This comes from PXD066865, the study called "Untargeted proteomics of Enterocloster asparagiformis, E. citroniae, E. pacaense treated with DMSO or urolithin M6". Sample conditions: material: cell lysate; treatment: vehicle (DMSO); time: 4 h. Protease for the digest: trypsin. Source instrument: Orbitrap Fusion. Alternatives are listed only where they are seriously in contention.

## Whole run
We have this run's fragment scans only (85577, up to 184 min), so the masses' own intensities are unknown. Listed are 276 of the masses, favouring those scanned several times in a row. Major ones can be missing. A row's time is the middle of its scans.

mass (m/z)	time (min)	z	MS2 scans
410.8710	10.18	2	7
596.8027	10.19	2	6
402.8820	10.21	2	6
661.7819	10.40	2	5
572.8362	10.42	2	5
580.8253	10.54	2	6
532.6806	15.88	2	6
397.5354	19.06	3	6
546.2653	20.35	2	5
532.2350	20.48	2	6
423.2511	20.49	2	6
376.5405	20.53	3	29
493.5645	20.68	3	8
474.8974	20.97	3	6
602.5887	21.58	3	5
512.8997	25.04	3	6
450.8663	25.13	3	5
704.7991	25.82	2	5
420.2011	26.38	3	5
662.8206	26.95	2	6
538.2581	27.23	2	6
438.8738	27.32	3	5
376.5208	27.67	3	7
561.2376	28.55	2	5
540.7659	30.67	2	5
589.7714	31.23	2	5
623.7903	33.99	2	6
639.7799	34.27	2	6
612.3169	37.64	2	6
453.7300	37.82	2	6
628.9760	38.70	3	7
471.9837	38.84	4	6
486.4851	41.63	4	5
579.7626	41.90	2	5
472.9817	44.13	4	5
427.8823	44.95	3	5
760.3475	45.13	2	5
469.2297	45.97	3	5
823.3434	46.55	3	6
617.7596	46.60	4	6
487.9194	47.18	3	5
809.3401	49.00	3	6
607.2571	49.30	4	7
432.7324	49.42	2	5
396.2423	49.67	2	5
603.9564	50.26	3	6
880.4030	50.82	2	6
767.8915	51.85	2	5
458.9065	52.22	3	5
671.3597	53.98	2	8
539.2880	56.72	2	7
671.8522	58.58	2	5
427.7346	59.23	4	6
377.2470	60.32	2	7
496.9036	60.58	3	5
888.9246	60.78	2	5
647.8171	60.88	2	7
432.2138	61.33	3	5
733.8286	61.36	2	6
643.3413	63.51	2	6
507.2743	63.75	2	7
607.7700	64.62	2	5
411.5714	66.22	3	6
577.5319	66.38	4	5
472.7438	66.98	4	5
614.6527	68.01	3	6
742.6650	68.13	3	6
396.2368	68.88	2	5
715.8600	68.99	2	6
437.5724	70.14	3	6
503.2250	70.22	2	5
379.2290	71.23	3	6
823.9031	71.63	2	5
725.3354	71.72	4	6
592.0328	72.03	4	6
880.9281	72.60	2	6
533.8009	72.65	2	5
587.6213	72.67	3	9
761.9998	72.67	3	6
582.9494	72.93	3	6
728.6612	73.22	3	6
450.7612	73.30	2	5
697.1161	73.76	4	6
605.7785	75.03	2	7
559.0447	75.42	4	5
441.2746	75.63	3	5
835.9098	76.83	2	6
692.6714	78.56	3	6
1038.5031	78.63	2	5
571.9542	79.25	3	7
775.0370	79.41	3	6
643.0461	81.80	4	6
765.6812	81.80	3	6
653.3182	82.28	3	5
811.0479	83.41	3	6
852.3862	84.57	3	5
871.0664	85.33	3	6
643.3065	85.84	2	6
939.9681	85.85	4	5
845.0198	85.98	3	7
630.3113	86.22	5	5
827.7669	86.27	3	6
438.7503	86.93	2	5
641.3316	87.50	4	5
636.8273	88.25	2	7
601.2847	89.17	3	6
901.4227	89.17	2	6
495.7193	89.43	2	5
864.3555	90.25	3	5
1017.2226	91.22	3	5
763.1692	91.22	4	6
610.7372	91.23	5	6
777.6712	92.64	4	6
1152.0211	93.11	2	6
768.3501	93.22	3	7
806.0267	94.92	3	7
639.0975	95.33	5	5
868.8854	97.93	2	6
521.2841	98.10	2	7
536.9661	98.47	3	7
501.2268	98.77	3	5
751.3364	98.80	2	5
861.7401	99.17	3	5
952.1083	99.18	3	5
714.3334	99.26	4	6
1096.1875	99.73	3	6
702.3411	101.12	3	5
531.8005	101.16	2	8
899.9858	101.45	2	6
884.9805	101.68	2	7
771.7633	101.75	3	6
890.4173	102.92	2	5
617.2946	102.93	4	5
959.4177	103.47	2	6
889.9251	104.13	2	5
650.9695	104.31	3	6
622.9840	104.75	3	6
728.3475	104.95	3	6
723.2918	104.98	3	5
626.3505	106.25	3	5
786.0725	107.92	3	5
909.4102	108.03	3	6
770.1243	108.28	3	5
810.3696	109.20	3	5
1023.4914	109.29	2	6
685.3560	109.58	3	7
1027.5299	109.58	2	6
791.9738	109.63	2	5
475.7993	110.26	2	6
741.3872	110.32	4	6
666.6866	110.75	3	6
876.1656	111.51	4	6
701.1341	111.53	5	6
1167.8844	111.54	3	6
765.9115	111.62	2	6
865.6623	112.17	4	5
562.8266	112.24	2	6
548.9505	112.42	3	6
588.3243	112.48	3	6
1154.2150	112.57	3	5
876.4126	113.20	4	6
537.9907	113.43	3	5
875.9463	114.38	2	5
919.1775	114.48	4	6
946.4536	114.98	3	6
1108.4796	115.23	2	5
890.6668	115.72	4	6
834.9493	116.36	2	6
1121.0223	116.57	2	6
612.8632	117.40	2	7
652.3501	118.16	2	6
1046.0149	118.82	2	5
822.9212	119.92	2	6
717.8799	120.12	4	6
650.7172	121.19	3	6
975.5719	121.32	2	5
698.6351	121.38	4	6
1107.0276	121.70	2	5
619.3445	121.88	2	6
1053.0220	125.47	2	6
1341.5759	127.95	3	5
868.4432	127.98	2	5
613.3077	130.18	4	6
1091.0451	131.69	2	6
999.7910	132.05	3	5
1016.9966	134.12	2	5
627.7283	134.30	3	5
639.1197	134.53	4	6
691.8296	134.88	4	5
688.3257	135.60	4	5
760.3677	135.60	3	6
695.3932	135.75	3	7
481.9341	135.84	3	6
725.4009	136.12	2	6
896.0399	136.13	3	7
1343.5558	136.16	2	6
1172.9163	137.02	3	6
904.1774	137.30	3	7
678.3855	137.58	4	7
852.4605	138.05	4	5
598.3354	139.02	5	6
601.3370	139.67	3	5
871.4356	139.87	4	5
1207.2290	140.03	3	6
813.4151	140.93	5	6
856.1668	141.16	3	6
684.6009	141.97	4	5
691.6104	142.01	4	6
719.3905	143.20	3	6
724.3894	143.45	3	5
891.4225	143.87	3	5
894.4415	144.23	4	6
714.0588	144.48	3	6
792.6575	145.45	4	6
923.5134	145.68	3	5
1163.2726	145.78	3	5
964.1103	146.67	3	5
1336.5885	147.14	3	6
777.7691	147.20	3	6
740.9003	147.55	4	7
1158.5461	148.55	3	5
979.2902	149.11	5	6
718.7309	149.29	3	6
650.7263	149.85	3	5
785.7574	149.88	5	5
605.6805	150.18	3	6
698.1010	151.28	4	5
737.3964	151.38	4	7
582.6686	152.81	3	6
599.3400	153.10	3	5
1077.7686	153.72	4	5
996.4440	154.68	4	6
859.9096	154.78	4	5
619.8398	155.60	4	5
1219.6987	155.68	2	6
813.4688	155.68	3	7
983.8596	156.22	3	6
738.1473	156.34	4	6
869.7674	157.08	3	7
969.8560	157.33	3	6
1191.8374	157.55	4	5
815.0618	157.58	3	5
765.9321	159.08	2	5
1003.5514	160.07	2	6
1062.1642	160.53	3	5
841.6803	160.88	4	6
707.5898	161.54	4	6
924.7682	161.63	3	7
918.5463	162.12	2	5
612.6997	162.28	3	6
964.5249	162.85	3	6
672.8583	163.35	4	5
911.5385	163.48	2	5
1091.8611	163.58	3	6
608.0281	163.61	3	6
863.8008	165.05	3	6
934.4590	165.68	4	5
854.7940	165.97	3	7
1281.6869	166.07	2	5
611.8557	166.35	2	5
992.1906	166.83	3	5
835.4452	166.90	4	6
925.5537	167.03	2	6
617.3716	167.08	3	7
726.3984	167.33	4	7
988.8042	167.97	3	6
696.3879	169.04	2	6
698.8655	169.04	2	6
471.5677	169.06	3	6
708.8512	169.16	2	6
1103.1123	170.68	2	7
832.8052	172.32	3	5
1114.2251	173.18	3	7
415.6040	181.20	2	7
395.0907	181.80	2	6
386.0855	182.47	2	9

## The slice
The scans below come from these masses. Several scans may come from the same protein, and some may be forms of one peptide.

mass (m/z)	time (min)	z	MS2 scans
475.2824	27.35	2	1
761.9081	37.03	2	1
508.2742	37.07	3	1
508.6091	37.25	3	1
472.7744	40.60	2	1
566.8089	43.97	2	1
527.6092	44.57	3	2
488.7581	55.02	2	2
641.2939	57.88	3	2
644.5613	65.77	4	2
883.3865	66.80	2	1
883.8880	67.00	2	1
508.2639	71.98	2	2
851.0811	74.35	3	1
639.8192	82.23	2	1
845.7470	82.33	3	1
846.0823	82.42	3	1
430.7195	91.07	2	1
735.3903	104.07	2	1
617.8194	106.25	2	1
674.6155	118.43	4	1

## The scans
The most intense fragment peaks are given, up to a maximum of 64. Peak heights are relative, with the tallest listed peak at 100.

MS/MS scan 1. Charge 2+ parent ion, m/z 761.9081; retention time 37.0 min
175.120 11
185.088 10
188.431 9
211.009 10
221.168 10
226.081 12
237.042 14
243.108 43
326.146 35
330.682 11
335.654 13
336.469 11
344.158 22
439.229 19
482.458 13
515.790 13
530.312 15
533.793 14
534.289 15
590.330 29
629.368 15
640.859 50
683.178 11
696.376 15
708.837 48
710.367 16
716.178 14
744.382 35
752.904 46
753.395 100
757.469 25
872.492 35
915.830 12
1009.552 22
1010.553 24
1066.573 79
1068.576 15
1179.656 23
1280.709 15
First choice: NQTIGHDKVNQLR
Estimated confidence: 0.99
Explained peaks:
753.395,parent-NH3^2+
1066.573,y9
640.859,y11^2+
752.904,parent-H2O^2+
243.108,b2
326.146,b3-H2O
872.492,y7
590.330,y10^2+
757.469,y6
1010.553,y8 iso1
1179.656,y10
1009.552,y8
344.158,b3
439.229,b4-H2O
1280.709,y11
629.368,y5
530.312,y4
696.376,y12-NH3^2+
533.793,y9^2+
226.081,b2-NH3
175.120,y1

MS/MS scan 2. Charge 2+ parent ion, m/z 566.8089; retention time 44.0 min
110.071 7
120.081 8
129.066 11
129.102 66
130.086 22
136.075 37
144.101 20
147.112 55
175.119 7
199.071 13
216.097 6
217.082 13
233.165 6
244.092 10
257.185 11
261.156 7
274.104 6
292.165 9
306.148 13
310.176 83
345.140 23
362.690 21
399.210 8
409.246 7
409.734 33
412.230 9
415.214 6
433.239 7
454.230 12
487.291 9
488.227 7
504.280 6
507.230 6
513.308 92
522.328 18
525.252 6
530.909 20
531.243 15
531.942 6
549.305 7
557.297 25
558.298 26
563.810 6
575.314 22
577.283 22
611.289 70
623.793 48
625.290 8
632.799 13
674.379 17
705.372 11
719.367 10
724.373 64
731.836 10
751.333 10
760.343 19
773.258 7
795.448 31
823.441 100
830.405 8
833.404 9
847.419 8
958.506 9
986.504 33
First choice: RAGNPDLVYK
Estimated confidence: 0.99
Explained peaks:
823.441,b8
310.176,y2
611.289,b6
129.102,y1-H2O
724.373,b7
147.112,y1
136.075,immonium Y
986.504,b9
795.448,a8
558.298,parent-NH3^2+
130.086,y1-NH3
362.690,b7^2+
522.328,y4
306.148,b6^2+
129.066,int. AG
292.165,y2-H2O
958.506,y9-H2O
399.210,b4
409.246,y3

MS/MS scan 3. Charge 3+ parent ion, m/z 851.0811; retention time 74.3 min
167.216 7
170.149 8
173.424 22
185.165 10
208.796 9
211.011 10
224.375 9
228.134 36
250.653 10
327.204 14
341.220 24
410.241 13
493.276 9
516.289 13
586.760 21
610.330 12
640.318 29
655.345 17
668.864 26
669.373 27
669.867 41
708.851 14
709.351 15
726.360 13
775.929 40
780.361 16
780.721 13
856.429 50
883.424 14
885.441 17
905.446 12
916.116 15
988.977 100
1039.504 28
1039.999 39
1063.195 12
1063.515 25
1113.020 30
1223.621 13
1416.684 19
First choice: AGVVM(ox)TPAGATYPYGKDPQDNNIR
Estimated confidence: 0.90
Explained peaks:
988.977,y18^2+
856.429,y7
1039.999,y19^2+ iso1
228.134,b3
1113.020,y20^2+
1039.504,y19^2+
1416.684,y12
709.351,y12^2+ iso1
708.851,y12^2+
327.204,b4
516.289,y4
410.241,b5-CH4SO

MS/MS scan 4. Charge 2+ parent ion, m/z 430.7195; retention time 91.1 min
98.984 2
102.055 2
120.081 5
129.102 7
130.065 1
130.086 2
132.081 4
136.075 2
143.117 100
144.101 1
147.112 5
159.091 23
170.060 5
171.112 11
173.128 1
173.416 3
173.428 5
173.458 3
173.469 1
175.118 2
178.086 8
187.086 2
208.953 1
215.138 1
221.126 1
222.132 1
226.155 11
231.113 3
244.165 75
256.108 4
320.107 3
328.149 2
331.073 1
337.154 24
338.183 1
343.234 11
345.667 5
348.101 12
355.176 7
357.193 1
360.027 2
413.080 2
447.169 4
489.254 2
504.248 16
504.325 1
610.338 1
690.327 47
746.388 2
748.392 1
First choice: GIWC[+58.0055]VPK
Estimated confidence: 0.90
Explained peaks:
143.117,a2
244.165,y2
690.327,y5
337.154,y5-NH3^2+
159.091,immonium W
504.248,y4
348.101,int. WC[+58.0055]
343.234,y3
171.112,b2
226.155,y2-H2O
129.102,y1-H2O
345.667,y5^2+
147.112,y1
447.169,int. WC[+58.0055]V
320.107,int. WC[+58.0055]-CO
130.086,y1-NH3
357.193,b3

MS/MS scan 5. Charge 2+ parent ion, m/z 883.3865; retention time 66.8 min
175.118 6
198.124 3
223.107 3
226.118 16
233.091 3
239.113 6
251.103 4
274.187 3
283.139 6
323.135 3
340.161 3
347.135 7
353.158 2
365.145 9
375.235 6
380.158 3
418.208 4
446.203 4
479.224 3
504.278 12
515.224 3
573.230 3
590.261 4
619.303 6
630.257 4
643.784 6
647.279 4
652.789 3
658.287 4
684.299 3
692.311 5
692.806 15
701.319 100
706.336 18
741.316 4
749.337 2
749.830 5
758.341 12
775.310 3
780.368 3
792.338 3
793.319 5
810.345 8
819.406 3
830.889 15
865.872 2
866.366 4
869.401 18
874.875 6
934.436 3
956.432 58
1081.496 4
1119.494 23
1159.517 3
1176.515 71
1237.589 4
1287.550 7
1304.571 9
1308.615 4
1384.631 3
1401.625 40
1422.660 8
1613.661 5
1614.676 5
First choice: YSNPQGYSYSDETVR
Estimated confidence: 0.99
Explained peaks:
701.319,y12^2+
1176.515,y10
956.432,y8
1401.625,y12
1119.494,y9
869.401,y7
706.336,y6
226.118,int. PQ
692.806,y12-NH3^2+
504.278,y4
758.341,y13^2+
1304.571,y11
365.145,b3
810.345,b7
347.135,b3-H2O
1287.550,y11-NH3
874.875,parent-NH3^2+
619.303,y5
175.118,y1
643.784,y11-H2O^2+
375.235,y3
283.139,int. PQG
692.311,y12-H2O^2+
749.830,y13-NH3^2+
793.319,b7-NH3
647.279,b6
630.257,b6-NH3
251.103,b2
590.261,b5
446.203,int. PQGY
223.107,a2
340.161,int. NPQ
198.124,int. PQ-CO
652.789,y11^2+
233.091,b2-H2O
573.230,b5-NH3
274.187,y2
792.338,b7-H2O
749.337,y13-H2O^2+

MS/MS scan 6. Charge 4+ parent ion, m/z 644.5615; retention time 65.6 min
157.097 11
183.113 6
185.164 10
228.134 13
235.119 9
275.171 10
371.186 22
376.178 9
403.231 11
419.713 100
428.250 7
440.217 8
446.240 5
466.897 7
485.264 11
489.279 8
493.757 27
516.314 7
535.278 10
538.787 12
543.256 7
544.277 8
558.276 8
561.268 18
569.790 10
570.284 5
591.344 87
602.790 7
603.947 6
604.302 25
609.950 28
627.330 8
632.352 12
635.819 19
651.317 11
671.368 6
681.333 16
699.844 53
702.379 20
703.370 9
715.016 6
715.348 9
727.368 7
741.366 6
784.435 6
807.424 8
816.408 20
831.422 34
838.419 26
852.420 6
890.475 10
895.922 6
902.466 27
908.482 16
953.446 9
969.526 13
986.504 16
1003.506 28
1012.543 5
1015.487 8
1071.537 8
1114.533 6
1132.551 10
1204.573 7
First choice: not identified

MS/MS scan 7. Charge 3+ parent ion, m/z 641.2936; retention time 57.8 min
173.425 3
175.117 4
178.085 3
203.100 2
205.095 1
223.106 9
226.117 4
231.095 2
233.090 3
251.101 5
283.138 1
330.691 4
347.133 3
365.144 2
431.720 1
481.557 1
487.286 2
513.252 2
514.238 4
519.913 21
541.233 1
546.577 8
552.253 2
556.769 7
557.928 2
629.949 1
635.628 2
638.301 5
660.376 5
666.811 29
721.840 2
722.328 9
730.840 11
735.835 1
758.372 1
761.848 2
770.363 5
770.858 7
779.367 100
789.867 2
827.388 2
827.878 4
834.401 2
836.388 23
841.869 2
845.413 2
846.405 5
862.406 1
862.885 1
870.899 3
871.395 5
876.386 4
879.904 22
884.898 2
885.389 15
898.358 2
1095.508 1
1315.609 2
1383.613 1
Relative to scan 5, this peptide measures about 156.10 Da heavier. Recurring here: that scan's b2, b3 and y1. Shifted by that mass, divided by the ion's charge: that scan's y4 to 660.376 (y5 here), y11^2+ to 730.840 (y12^2+ here), y12^2+ to 779.367 (y13^2+ here), y13^2+ to 836.388 (y14^2+ here).
First choice: YSNPQGYSYSDETVRR
Estimated confidence: 0.99
Explained peaks:
779.367,y13^2+
666.811,y11^2+
836.388,y14^2+
879.904,y15^2+
519.913,y13^3+
730.840,y12^2+
722.328,y12-NH3^2+
223.106,a2
770.858,y13-NH3^2+
556.769,y9^2+
770.363,y13-H2O^2+
251.101,b2
638.301,y10^2+
871.395,y15-NH3^2+
660.376,y5
827.878,y14-NH3^2+
330.691,y5^2+
226.117,int. PQ
175.117,y1
347.133,b3-H2O
870.899,y15-H2O^2+
233.090,b2-H2O
557.928,y14^3+
365.144,b3
513.252,y8^2+
231.095,int. ET
827.388,y14-H2O^2+
845.413,y7-NH3
203.100,int. ET-CO
721.840,y12-H2O^2+
758.372,y6-NH3
283.138,int. PQG
431.720,y7^2+
1095.508,y9-NH3

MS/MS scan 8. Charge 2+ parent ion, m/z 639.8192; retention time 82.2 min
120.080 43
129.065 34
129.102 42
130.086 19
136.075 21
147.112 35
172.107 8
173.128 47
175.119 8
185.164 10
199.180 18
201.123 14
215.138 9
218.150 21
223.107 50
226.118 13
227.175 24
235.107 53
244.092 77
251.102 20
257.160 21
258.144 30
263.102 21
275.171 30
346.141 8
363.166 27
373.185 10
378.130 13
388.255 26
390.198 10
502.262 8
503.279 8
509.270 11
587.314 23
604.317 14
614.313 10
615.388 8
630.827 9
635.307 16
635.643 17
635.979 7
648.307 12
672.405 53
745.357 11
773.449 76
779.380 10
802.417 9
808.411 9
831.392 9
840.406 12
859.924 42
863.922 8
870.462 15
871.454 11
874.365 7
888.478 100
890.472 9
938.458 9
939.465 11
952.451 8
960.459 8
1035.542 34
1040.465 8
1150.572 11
First choice: GADFDTGNLIQK
Estimated confidence: 0.99
Explained peaks:
888.478,y8
244.092,b3
773.449,y7
235.107,int. DF-CO
672.405,y6
120.080,immonium F
129.102,y1-H2O
147.112,y1
129.065,b2
1035.542,y9
275.171,y2
258.144,y2-NH3
388.255,y3
227.175,int. LI
257.160,y2-H2O
263.102,int. DF
130.086,y1-NH3
199.180,int. LI-CO
870.462,y8-H2O
378.130,int. DFD
1150.572,y10
871.454,y8-NH3
509.270,y9-H2O^2+
615.388,y5
874.365,b9-NH3

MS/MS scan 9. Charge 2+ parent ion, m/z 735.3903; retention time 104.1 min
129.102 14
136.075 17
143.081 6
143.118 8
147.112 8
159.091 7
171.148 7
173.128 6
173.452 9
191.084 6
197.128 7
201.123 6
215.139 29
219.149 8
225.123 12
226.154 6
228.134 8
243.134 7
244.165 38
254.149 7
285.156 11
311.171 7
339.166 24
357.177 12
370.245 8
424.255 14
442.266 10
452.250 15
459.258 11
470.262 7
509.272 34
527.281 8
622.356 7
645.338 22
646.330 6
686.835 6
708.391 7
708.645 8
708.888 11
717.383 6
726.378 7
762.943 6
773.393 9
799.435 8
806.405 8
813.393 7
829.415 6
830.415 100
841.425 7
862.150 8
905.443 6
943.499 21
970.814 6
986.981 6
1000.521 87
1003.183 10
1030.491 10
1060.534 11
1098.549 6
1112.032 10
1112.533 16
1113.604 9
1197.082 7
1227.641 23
First choice: ELGGLGIGQWSQPK
Estimated confidence: 0.99
Explained peaks:
830.415,y7
1000.521,y9
244.165,y2
509.272,b6-H2O
215.139,a2
339.166,b4-H2O
1227.641,y12
645.338,y5
943.499,y8
452.250,b5-H2O
129.102,y1-H2O
357.177,b4
225.123,b2-H2O
459.258,y4
285.156,int. GGLG
442.266,a5
1113.604,y10
773.393,y6
147.112,y1
527.281,b6
228.134,int. LGG
813.393,y7-NH3
622.356,b7-H2O
243.134,b2
470.262,b5
159.091,immonium W
226.154,y2-H2O
1098.549,b11

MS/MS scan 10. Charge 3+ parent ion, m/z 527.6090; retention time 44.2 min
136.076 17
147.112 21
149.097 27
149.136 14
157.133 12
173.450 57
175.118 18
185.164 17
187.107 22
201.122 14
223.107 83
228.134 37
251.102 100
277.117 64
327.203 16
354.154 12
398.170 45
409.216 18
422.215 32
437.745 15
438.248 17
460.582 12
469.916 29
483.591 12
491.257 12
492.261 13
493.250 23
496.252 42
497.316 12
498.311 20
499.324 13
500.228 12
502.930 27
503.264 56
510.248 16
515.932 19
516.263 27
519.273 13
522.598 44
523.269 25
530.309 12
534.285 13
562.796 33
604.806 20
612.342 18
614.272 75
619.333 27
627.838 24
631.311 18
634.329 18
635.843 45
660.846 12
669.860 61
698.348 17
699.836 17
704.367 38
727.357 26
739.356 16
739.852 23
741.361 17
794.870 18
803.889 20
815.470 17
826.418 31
First choice: NQTIGHDK(cm)VNQLR
Estimated confidence: 0.40
Competing matches: something else, 0.60
Explained peaks:
669.860,y11^2+
496.252,b5-H2O
562.796,y9^2+
619.333,y10^2+
175.118,y1
612.342,y5-NH3
815.470,y6
534.285,y8^2+
660.846,y11-H2O^2+
530.309,y4

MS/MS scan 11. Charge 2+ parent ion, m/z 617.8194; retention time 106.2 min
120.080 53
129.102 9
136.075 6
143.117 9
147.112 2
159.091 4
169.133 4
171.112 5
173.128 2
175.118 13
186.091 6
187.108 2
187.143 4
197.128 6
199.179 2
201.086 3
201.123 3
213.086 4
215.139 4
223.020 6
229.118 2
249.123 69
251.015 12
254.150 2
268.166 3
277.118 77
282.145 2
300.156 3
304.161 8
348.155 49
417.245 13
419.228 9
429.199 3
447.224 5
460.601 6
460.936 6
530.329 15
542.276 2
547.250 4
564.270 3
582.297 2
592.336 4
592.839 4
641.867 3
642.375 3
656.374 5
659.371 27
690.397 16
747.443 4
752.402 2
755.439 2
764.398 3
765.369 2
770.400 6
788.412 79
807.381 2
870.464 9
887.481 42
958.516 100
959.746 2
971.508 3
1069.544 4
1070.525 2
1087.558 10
First choice: FEAVEEILER
Estimated confidence: 0.99
Explained peaks:
958.516,y8
788.412,y6
277.118,b2
249.123,a2
120.080,immonium F
348.155,b3
887.481,y7
659.371,y5
530.329,y4
175.118,y1
417.245,y3
1087.558,y9
419.228,a4
143.117,int. AV-CO
304.161,y2
770.400,y6-H2O
171.112,int. AV
447.224,b4
1069.544,y9-H2O
429.199,int. EAVE
300.156,int. EAV
201.123,int. VE-CO
201.086,int. EA
1070.525,y9-NH3
229.118,int. VE
282.145,int. EAV-H2O

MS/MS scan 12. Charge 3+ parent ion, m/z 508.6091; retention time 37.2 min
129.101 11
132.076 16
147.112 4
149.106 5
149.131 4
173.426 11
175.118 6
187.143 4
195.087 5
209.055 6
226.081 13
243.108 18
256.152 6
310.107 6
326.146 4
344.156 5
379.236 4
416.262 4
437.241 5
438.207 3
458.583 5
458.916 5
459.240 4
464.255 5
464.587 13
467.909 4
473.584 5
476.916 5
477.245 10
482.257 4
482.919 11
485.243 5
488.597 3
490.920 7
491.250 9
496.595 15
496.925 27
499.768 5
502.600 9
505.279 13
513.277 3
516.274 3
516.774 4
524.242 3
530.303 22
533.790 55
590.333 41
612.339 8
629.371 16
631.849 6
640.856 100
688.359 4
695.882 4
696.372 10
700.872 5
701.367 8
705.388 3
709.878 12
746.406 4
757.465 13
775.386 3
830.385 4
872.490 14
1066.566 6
First choice: NQTIGHDKVNQLR as its M+1 isotope
Estimated confidence: 0.99
Explained peaks:
640.856,y11^2+
533.790,y9^2+
590.333,y10^2+
530.303,y4
243.108,b2
629.371,y5
872.490,y7
226.081,b2-NH3
757.465,y6
505.279,y8^2+
696.372,y12-NH3^2+
502.600,parent-NH3^3+
612.339,y5-NH3
631.849,y11-H2O^2+
1066.566,y9
175.118,y1
195.087,int. GH
344.156,b3
416.262,y3
326.146,b3-H2O
379.236,y6^2+
695.882,y12-H2O^2+
438.207,int. GHDK
513.277,y4-NH3

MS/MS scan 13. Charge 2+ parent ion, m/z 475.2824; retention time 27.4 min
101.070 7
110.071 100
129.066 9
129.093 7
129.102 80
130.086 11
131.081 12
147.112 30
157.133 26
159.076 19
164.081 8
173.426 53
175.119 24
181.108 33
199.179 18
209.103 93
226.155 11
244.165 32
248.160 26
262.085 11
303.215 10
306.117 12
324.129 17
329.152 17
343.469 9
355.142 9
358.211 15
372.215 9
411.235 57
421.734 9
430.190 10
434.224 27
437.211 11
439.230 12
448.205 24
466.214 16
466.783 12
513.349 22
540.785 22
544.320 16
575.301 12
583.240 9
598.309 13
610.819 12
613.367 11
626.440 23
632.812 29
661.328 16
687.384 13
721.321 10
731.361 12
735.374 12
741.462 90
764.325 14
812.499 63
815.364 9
First choice: HADIIRPK
Estimated confidence: 0.99
Explained peaks:
110.071,immonium H
209.103,b2
741.462,y6
129.102,y1-H2O
812.499,y7
181.108,a2
244.165,y2
147.112,y1
626.440,y5
513.349,y4
324.129,b3
306.117,b3-H2O
437.211,b4
130.086,y1-NH3
226.155,y2-H2O

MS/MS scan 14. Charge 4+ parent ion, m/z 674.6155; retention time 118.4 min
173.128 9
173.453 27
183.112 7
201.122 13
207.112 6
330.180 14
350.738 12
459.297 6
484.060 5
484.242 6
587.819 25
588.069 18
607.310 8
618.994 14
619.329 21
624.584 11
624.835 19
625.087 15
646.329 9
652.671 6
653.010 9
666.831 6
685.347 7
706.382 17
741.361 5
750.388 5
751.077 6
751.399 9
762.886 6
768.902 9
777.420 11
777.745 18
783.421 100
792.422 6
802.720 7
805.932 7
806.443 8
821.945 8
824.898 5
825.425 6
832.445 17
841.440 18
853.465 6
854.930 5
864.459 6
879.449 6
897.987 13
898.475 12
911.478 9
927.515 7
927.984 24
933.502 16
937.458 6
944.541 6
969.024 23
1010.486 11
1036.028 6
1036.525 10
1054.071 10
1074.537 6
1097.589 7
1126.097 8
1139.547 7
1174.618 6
First choice: ISFPGSGIAALATSHNNLEDIKAQLK
Estimated confidence: 0.99
Explained peaks:
783.421,y23^3+
587.819,y23^4+
969.024,y18^2+
624.835,y24^4+ iso1
588.069,y23^4+ iso1
841.440,y15^2+
832.445,y24^3+
933.502,y17^2+
625.087,y24^4+ iso2
330.180,b3-H2O
201.122,b2
897.987,y16^2+
350.738,y6^2+
624.584,y24^4+
1054.071,y20^2+
173.128,a2
646.329,b7
1126.097,y22^2+
1097.589,y21^2+
183.112,b2-H2O
805.932,y14^2+
927.515,y8-NH3
944.541,y8
751.077,y22^3+
762.886,b16^2+
1174.618,y23^2+
459.297,y4

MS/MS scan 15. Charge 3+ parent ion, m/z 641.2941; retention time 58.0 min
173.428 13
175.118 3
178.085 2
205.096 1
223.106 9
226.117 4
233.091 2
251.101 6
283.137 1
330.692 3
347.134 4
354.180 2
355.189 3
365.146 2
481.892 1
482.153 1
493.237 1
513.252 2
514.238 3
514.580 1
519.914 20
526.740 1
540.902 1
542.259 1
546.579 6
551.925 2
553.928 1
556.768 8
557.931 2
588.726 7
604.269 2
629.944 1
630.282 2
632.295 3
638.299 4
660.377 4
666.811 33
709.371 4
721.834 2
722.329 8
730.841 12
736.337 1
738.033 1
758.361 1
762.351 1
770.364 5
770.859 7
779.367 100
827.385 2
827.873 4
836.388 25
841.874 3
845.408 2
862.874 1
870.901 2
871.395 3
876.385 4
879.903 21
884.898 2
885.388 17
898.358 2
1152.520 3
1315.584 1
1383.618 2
The same precursor as scan 7 and at about the same time. The peaks in common include that scan's y10^2+, y11^2+, y12^2+, y13^2+, y13^3+, y14^2+, y14^3+ and y15^2+.
First choice: YSNPQGYSYSDETVRR
Estimated confidence: 0.99
Explained peaks:
779.367,y13^2+
666.811,y11^2+
836.388,y14^2+
879.903,y15^2+
519.914,y13^3+
730.841,y12^2+
223.106,a2
556.768,y9^2+
722.329,y12-NH3^2+
770.859,y13-NH3^2+
251.101,b2
770.364,y13-H2O^2+
226.117,int. PQ
660.377,y5
638.299,y10^2+
347.134,b3-H2O
827.873,y14-NH3^2+
175.118,y1
871.395,y15-NH3^2+
330.692,y5^2+
870.901,y15-H2O^2+
233.091,b2-H2O
513.252,y8^2+
721.834,y12-H2O^2+
365.146,b3
845.408,y7-NH3
557.931,y14^3+
827.385,y14-H2O^2+
1315.584,y11-NH3
283.137,int. PQG

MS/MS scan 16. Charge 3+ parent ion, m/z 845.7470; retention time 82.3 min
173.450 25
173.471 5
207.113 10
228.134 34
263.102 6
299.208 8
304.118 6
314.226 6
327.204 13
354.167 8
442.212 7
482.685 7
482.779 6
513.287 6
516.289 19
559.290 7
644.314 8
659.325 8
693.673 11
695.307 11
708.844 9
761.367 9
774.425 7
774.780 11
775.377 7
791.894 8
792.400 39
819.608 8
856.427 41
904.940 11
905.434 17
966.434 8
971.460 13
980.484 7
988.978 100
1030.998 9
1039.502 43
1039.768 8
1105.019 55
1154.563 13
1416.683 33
Relative to scan 3, this peptide measures about 16.00 Da lighter. The peaks in common include scan 3's b3, b4, y4, y7, y12, y12^2+, y18^2+ and y19^2+. Moved by the same mass, divided by the ion's charge: that scan's y20^2+ to 1105.019.
First choice: AGVVMTPAGATYPYGKDPQDNNIR
Estimated confidence: 0.90
Explained peaks:
988.978,y18^2+
1105.019,y20^2+
1039.502,y19^2+
856.427,y7
228.134,b3
1416.683,y12
516.289,y4
971.460,y8
327.204,b4
1154.563,y21^2+
708.844,y12^2+
299.208,a4
559.290,b6

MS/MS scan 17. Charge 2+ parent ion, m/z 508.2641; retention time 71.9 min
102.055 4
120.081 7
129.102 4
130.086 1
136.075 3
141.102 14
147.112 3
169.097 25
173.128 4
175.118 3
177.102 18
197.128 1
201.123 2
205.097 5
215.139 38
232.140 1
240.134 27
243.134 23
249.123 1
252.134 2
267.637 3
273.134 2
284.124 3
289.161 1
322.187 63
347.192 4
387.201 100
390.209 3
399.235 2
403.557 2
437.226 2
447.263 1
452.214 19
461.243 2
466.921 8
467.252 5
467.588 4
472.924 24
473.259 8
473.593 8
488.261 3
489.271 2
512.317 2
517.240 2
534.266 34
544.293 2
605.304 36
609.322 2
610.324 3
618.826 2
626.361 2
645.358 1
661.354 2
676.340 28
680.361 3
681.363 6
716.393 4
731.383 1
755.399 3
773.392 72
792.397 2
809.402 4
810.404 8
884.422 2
First choice: LEPAAPDFR
Estimated confidence: 0.99
Explained peaks:
387.201,y7^2+
773.392,y7
322.187,y2
215.139,a2
605.304,y5
534.266,y4
676.340,y6
240.134,int. PAA
169.097,int. PA
243.134,b2
452.214,int. PAAPD
141.102,int. PA-CO
120.081,immonium F
102.055,immonium E
267.637,y4^2+
175.118,y1
284.124,int. APD
884.422,y8-H2O
517.240,y4-NH3
Probable second peptide in the scan: GFEAYVAEK [z=2] - y1 147.112, b2 205.097, y3 347.192, y5 609.322, y6 680.361, y7 809.402

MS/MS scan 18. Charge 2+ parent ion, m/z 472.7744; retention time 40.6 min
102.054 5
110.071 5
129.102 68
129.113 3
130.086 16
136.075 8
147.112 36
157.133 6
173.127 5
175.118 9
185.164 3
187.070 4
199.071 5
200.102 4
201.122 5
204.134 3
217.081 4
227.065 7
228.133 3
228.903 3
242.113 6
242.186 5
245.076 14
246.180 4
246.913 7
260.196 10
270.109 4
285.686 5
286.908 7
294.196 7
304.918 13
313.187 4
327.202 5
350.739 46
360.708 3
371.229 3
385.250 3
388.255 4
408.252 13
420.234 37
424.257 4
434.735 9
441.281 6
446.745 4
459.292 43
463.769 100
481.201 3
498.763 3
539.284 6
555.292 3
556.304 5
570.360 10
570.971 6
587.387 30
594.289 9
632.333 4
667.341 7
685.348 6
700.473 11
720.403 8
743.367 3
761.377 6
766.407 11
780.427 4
First choice: EDIKAQLK
Estimated confidence: 0.99
Explained peaks:
463.769,parent-H2O^2+
129.102,y1-H2O
350.739,y6^2+
459.292,y4
147.112,y1
587.387,y5
130.086,y1-NH3
245.076,b2
408.252,y7^2+
700.473,y6
570.360,y5-NH3
260.196,y2
227.065,b2-H2O
667.341,b6-H2O
294.196,y5^2+
539.284,b5-H2O
441.281,y4-H2O
685.348,b6
242.186,y2-H2O
102.054,a1
285.686,y5-NH3^2+
217.081,a2
200.102,int. AQ
313.187,int. AQL
388.255,y3
780.427,b7-H2O
371.229,y3-NH3

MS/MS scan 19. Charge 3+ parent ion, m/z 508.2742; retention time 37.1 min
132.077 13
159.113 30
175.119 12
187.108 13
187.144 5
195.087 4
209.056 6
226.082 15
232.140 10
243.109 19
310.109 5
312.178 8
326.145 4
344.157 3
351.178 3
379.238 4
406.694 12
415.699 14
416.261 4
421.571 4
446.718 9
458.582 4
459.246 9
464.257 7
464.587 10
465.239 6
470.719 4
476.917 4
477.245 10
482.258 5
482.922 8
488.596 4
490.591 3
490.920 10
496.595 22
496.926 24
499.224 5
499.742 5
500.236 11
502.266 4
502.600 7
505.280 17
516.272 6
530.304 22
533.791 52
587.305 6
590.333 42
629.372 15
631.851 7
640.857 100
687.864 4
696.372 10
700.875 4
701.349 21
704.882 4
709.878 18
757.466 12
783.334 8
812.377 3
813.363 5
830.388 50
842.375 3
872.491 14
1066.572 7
Same neutral mass as scan 1, in a different charge state and at about the same time. Recurring here: scan 1's y4, y5, y6, y7, y9, y9^2+, y10^2+ and y11^2+.
First choice: NQTIGHDKVNQLR
Estimated confidence: 0.99
Explained peaks:
640.857,y11^2+
533.791,y9^2+
590.333,y10^2+
530.304,y4
243.109,b2
505.280,y8^2+
226.082,b2-NH3
629.372,y5
872.491,y7
175.119,y1
757.466,y6
696.372,y12-NH3^2+
502.600,parent-NH3^3+
1066.572,y9
631.851,y11-H2O^2+
704.882,y12^2+
195.087,int. GH
416.261,y3
379.238,y6^2+
502.266,parent-H2O^3+
326.145,b3-H2O
344.157,b3

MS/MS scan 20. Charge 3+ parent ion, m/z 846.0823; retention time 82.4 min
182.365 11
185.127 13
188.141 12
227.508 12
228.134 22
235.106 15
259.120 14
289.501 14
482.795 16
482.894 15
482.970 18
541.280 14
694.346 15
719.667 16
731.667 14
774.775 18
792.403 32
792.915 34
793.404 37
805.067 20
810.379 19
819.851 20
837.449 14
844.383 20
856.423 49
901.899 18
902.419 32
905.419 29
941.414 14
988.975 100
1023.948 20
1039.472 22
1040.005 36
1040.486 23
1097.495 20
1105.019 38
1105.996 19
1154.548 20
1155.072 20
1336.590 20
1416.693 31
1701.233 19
First choice: AGVVMTPAGATYPYGKDPQDNNIR as its M+1 isotope
Estimated confidence: 0.60
Competing matches: something else, 0.40
Explained peaks:
988.975,y18^2+
856.423,y7
1105.019,y20^2+
1416.693,y12
228.134,b3
1154.548,y21^2+
541.280,b6-H2O

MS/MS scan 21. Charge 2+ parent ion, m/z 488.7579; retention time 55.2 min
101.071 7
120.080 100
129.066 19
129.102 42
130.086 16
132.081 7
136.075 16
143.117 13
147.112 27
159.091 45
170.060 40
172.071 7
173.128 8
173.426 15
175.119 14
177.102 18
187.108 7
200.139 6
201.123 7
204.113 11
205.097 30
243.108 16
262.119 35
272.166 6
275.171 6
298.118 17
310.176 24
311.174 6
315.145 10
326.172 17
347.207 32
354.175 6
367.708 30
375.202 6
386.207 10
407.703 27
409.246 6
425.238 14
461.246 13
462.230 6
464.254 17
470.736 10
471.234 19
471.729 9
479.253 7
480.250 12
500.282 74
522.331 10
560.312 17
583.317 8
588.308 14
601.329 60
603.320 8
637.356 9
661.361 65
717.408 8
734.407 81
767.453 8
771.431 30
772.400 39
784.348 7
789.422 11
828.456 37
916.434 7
Against scan 2, this peptide measures about 156.10 Da lighter. Recurring here: that scan's y1, y2, y3 and y4. Shifted by that mass: that scan's b4 to 243.108 (b3 here).
First choice: AGNPDLVYK
Estimated confidence: 0.99
Explained peaks:
734.407,y6
129.102,y1-H2O
367.708,y6^2+
147.112,y1
310.176,y2
129.066,b2
326.172,int. PDL
130.086,y1-NH3
243.108,b3
136.075,immonium Y
425.238,int. PDLV
480.250,parent-NH3^2+
522.331,y4
637.356,y5
101.071,a2
409.246,y3
Probable second peptide in the scan: FGGITPGAQK [z=2] - b2 205.097, b3 262.119, y2 275.171, b4 375.202, y5 500.282, y6 601.329, y8 771.431, y9 828.456

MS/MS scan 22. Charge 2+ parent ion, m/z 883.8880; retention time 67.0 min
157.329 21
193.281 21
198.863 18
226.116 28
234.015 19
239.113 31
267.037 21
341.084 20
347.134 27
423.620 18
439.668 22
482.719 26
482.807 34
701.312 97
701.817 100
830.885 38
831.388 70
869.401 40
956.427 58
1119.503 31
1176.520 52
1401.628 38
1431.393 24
First choice: YSNPQGYSYSDETVR as its M+1 isotope
Estimated confidence: 0.90
Explained peaks:
701.817,y12^2+ iso1
701.312,y12^2+
956.427,y8
1176.520,y10
869.401,y7
1401.628,y12
1119.503,y9
347.134,b3-H2O

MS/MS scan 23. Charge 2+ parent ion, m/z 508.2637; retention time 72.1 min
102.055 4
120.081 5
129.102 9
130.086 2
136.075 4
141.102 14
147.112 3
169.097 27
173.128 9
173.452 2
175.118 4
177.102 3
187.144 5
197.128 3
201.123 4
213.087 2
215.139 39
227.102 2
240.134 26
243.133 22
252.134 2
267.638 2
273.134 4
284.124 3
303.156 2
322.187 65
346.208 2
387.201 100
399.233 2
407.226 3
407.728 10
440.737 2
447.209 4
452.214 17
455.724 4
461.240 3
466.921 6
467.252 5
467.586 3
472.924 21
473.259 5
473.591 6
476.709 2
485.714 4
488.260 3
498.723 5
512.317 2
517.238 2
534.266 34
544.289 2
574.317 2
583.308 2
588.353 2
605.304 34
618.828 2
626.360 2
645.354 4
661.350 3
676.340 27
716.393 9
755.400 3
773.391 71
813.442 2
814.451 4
Same precursor as scan 17 and at about the same time. Shared peaks include that scan's y1, y2, y4, y4^2+, y5, y6, y7 and y7^2+.
First choice: LEPAAPDFR
Estimated confidence: 0.99
Explained peaks:
387.201,y7^2+
773.391,y7
322.187,y2
215.139,a2
534.266,y4
605.304,y5
676.340,y6
169.097,int. PA
240.134,int. PAA
243.133,b2
452.214,int. PAAPD
141.102,int. PA-CO
120.081,immonium F
175.118,y1
102.055,immonium E
284.124,int. APD
227.102,int. EP
303.156,y5^2+
213.087,int. PD
517.238,y4-NH3
267.638,y4^2+

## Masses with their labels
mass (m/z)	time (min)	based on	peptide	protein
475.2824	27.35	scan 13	HADIIRPK	Aminotransferase (A0ABV1D473)
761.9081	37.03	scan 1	NQTIGHDKVNQLR	Aminotransferase (A0ABV1D473)
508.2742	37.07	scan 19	NQTIGHDKVNQLR	Aminotransferase (A0ABV1D473)
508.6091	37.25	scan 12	NQTIGHDKVNQLR as its M+1 isotope	Aminotransferase (A0ABV1D473)
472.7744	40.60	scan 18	EDIKAQLK	Aminotransferase (A0ABV1D473)
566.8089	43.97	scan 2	RAGNPDLVYK	Aminotransferase (A0ABV1D473)
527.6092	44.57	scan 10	NQTIGHDK(cm)VNQLR (only a guess)	Aminotransferase (A0ABV1D473), if the peptide is right
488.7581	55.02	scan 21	AGNPDLVYK	Aminotransferase (A0ABV1D473)
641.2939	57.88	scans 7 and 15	YSNPQGYSYSDETVRR	Aminotransferase (A0ABV1D473)
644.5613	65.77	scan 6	unknown	-
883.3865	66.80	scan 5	YSNPQGYSYSDETVR	Aminotransferase (A0ABV1D473)
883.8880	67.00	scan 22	YSNPQGYSYSDETVR as its M+1 isotope	Aminotransferase (A0ABV1D473)
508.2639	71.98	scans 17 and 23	LEPAAPDFR	Aminotransferase (A0ABV1D473)
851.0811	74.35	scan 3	AGVVM(ox)TPAGATYPYGKDPQDNNIR	Aminotransferase (A0ABV1D473)
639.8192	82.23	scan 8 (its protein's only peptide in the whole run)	GADFDTGNLIQK	Energy-coupling factor transport system permease protein (A0A3E2V8U1) (rests on one peptide)
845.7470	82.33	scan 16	AGVVMTPAGATYPYGKDPQDNNIR	Aminotransferase (A0ABV1D473)
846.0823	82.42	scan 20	AGVVMTPAGATYPYGKDPQDNNIR as its M+1 isotope (uncertain)	Aminotransferase (A0ABV1D473), if the peptide is right
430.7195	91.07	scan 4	GIWC[+58.0055]VPK	Aminotransferase (A0ABV1D473)
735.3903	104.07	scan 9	ELGGLGIGQWSQPK	a variant or close relative of Aminotransferase (A0ABV1D473)
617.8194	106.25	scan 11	FEAVEEILER	Aminotransferase (A0ABV1D473)
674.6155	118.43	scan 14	ISFPGSGIAALATSHNNLEDIKAQLK	a variant or close relative of Aminotransferase (A0ABV1D473)

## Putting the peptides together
- Scans 1, 2, 3, 4, 5, 7, 9, 11, 12, 13, 14, 15, 16, 17, 18, 19, 21, 22 and 23: 13 peptides of Aminotransferase (WMQ36_09385, A0ABV1D473, Enterocloster hominis) or of its close relatives. Scans 10 and 20 may belong here too.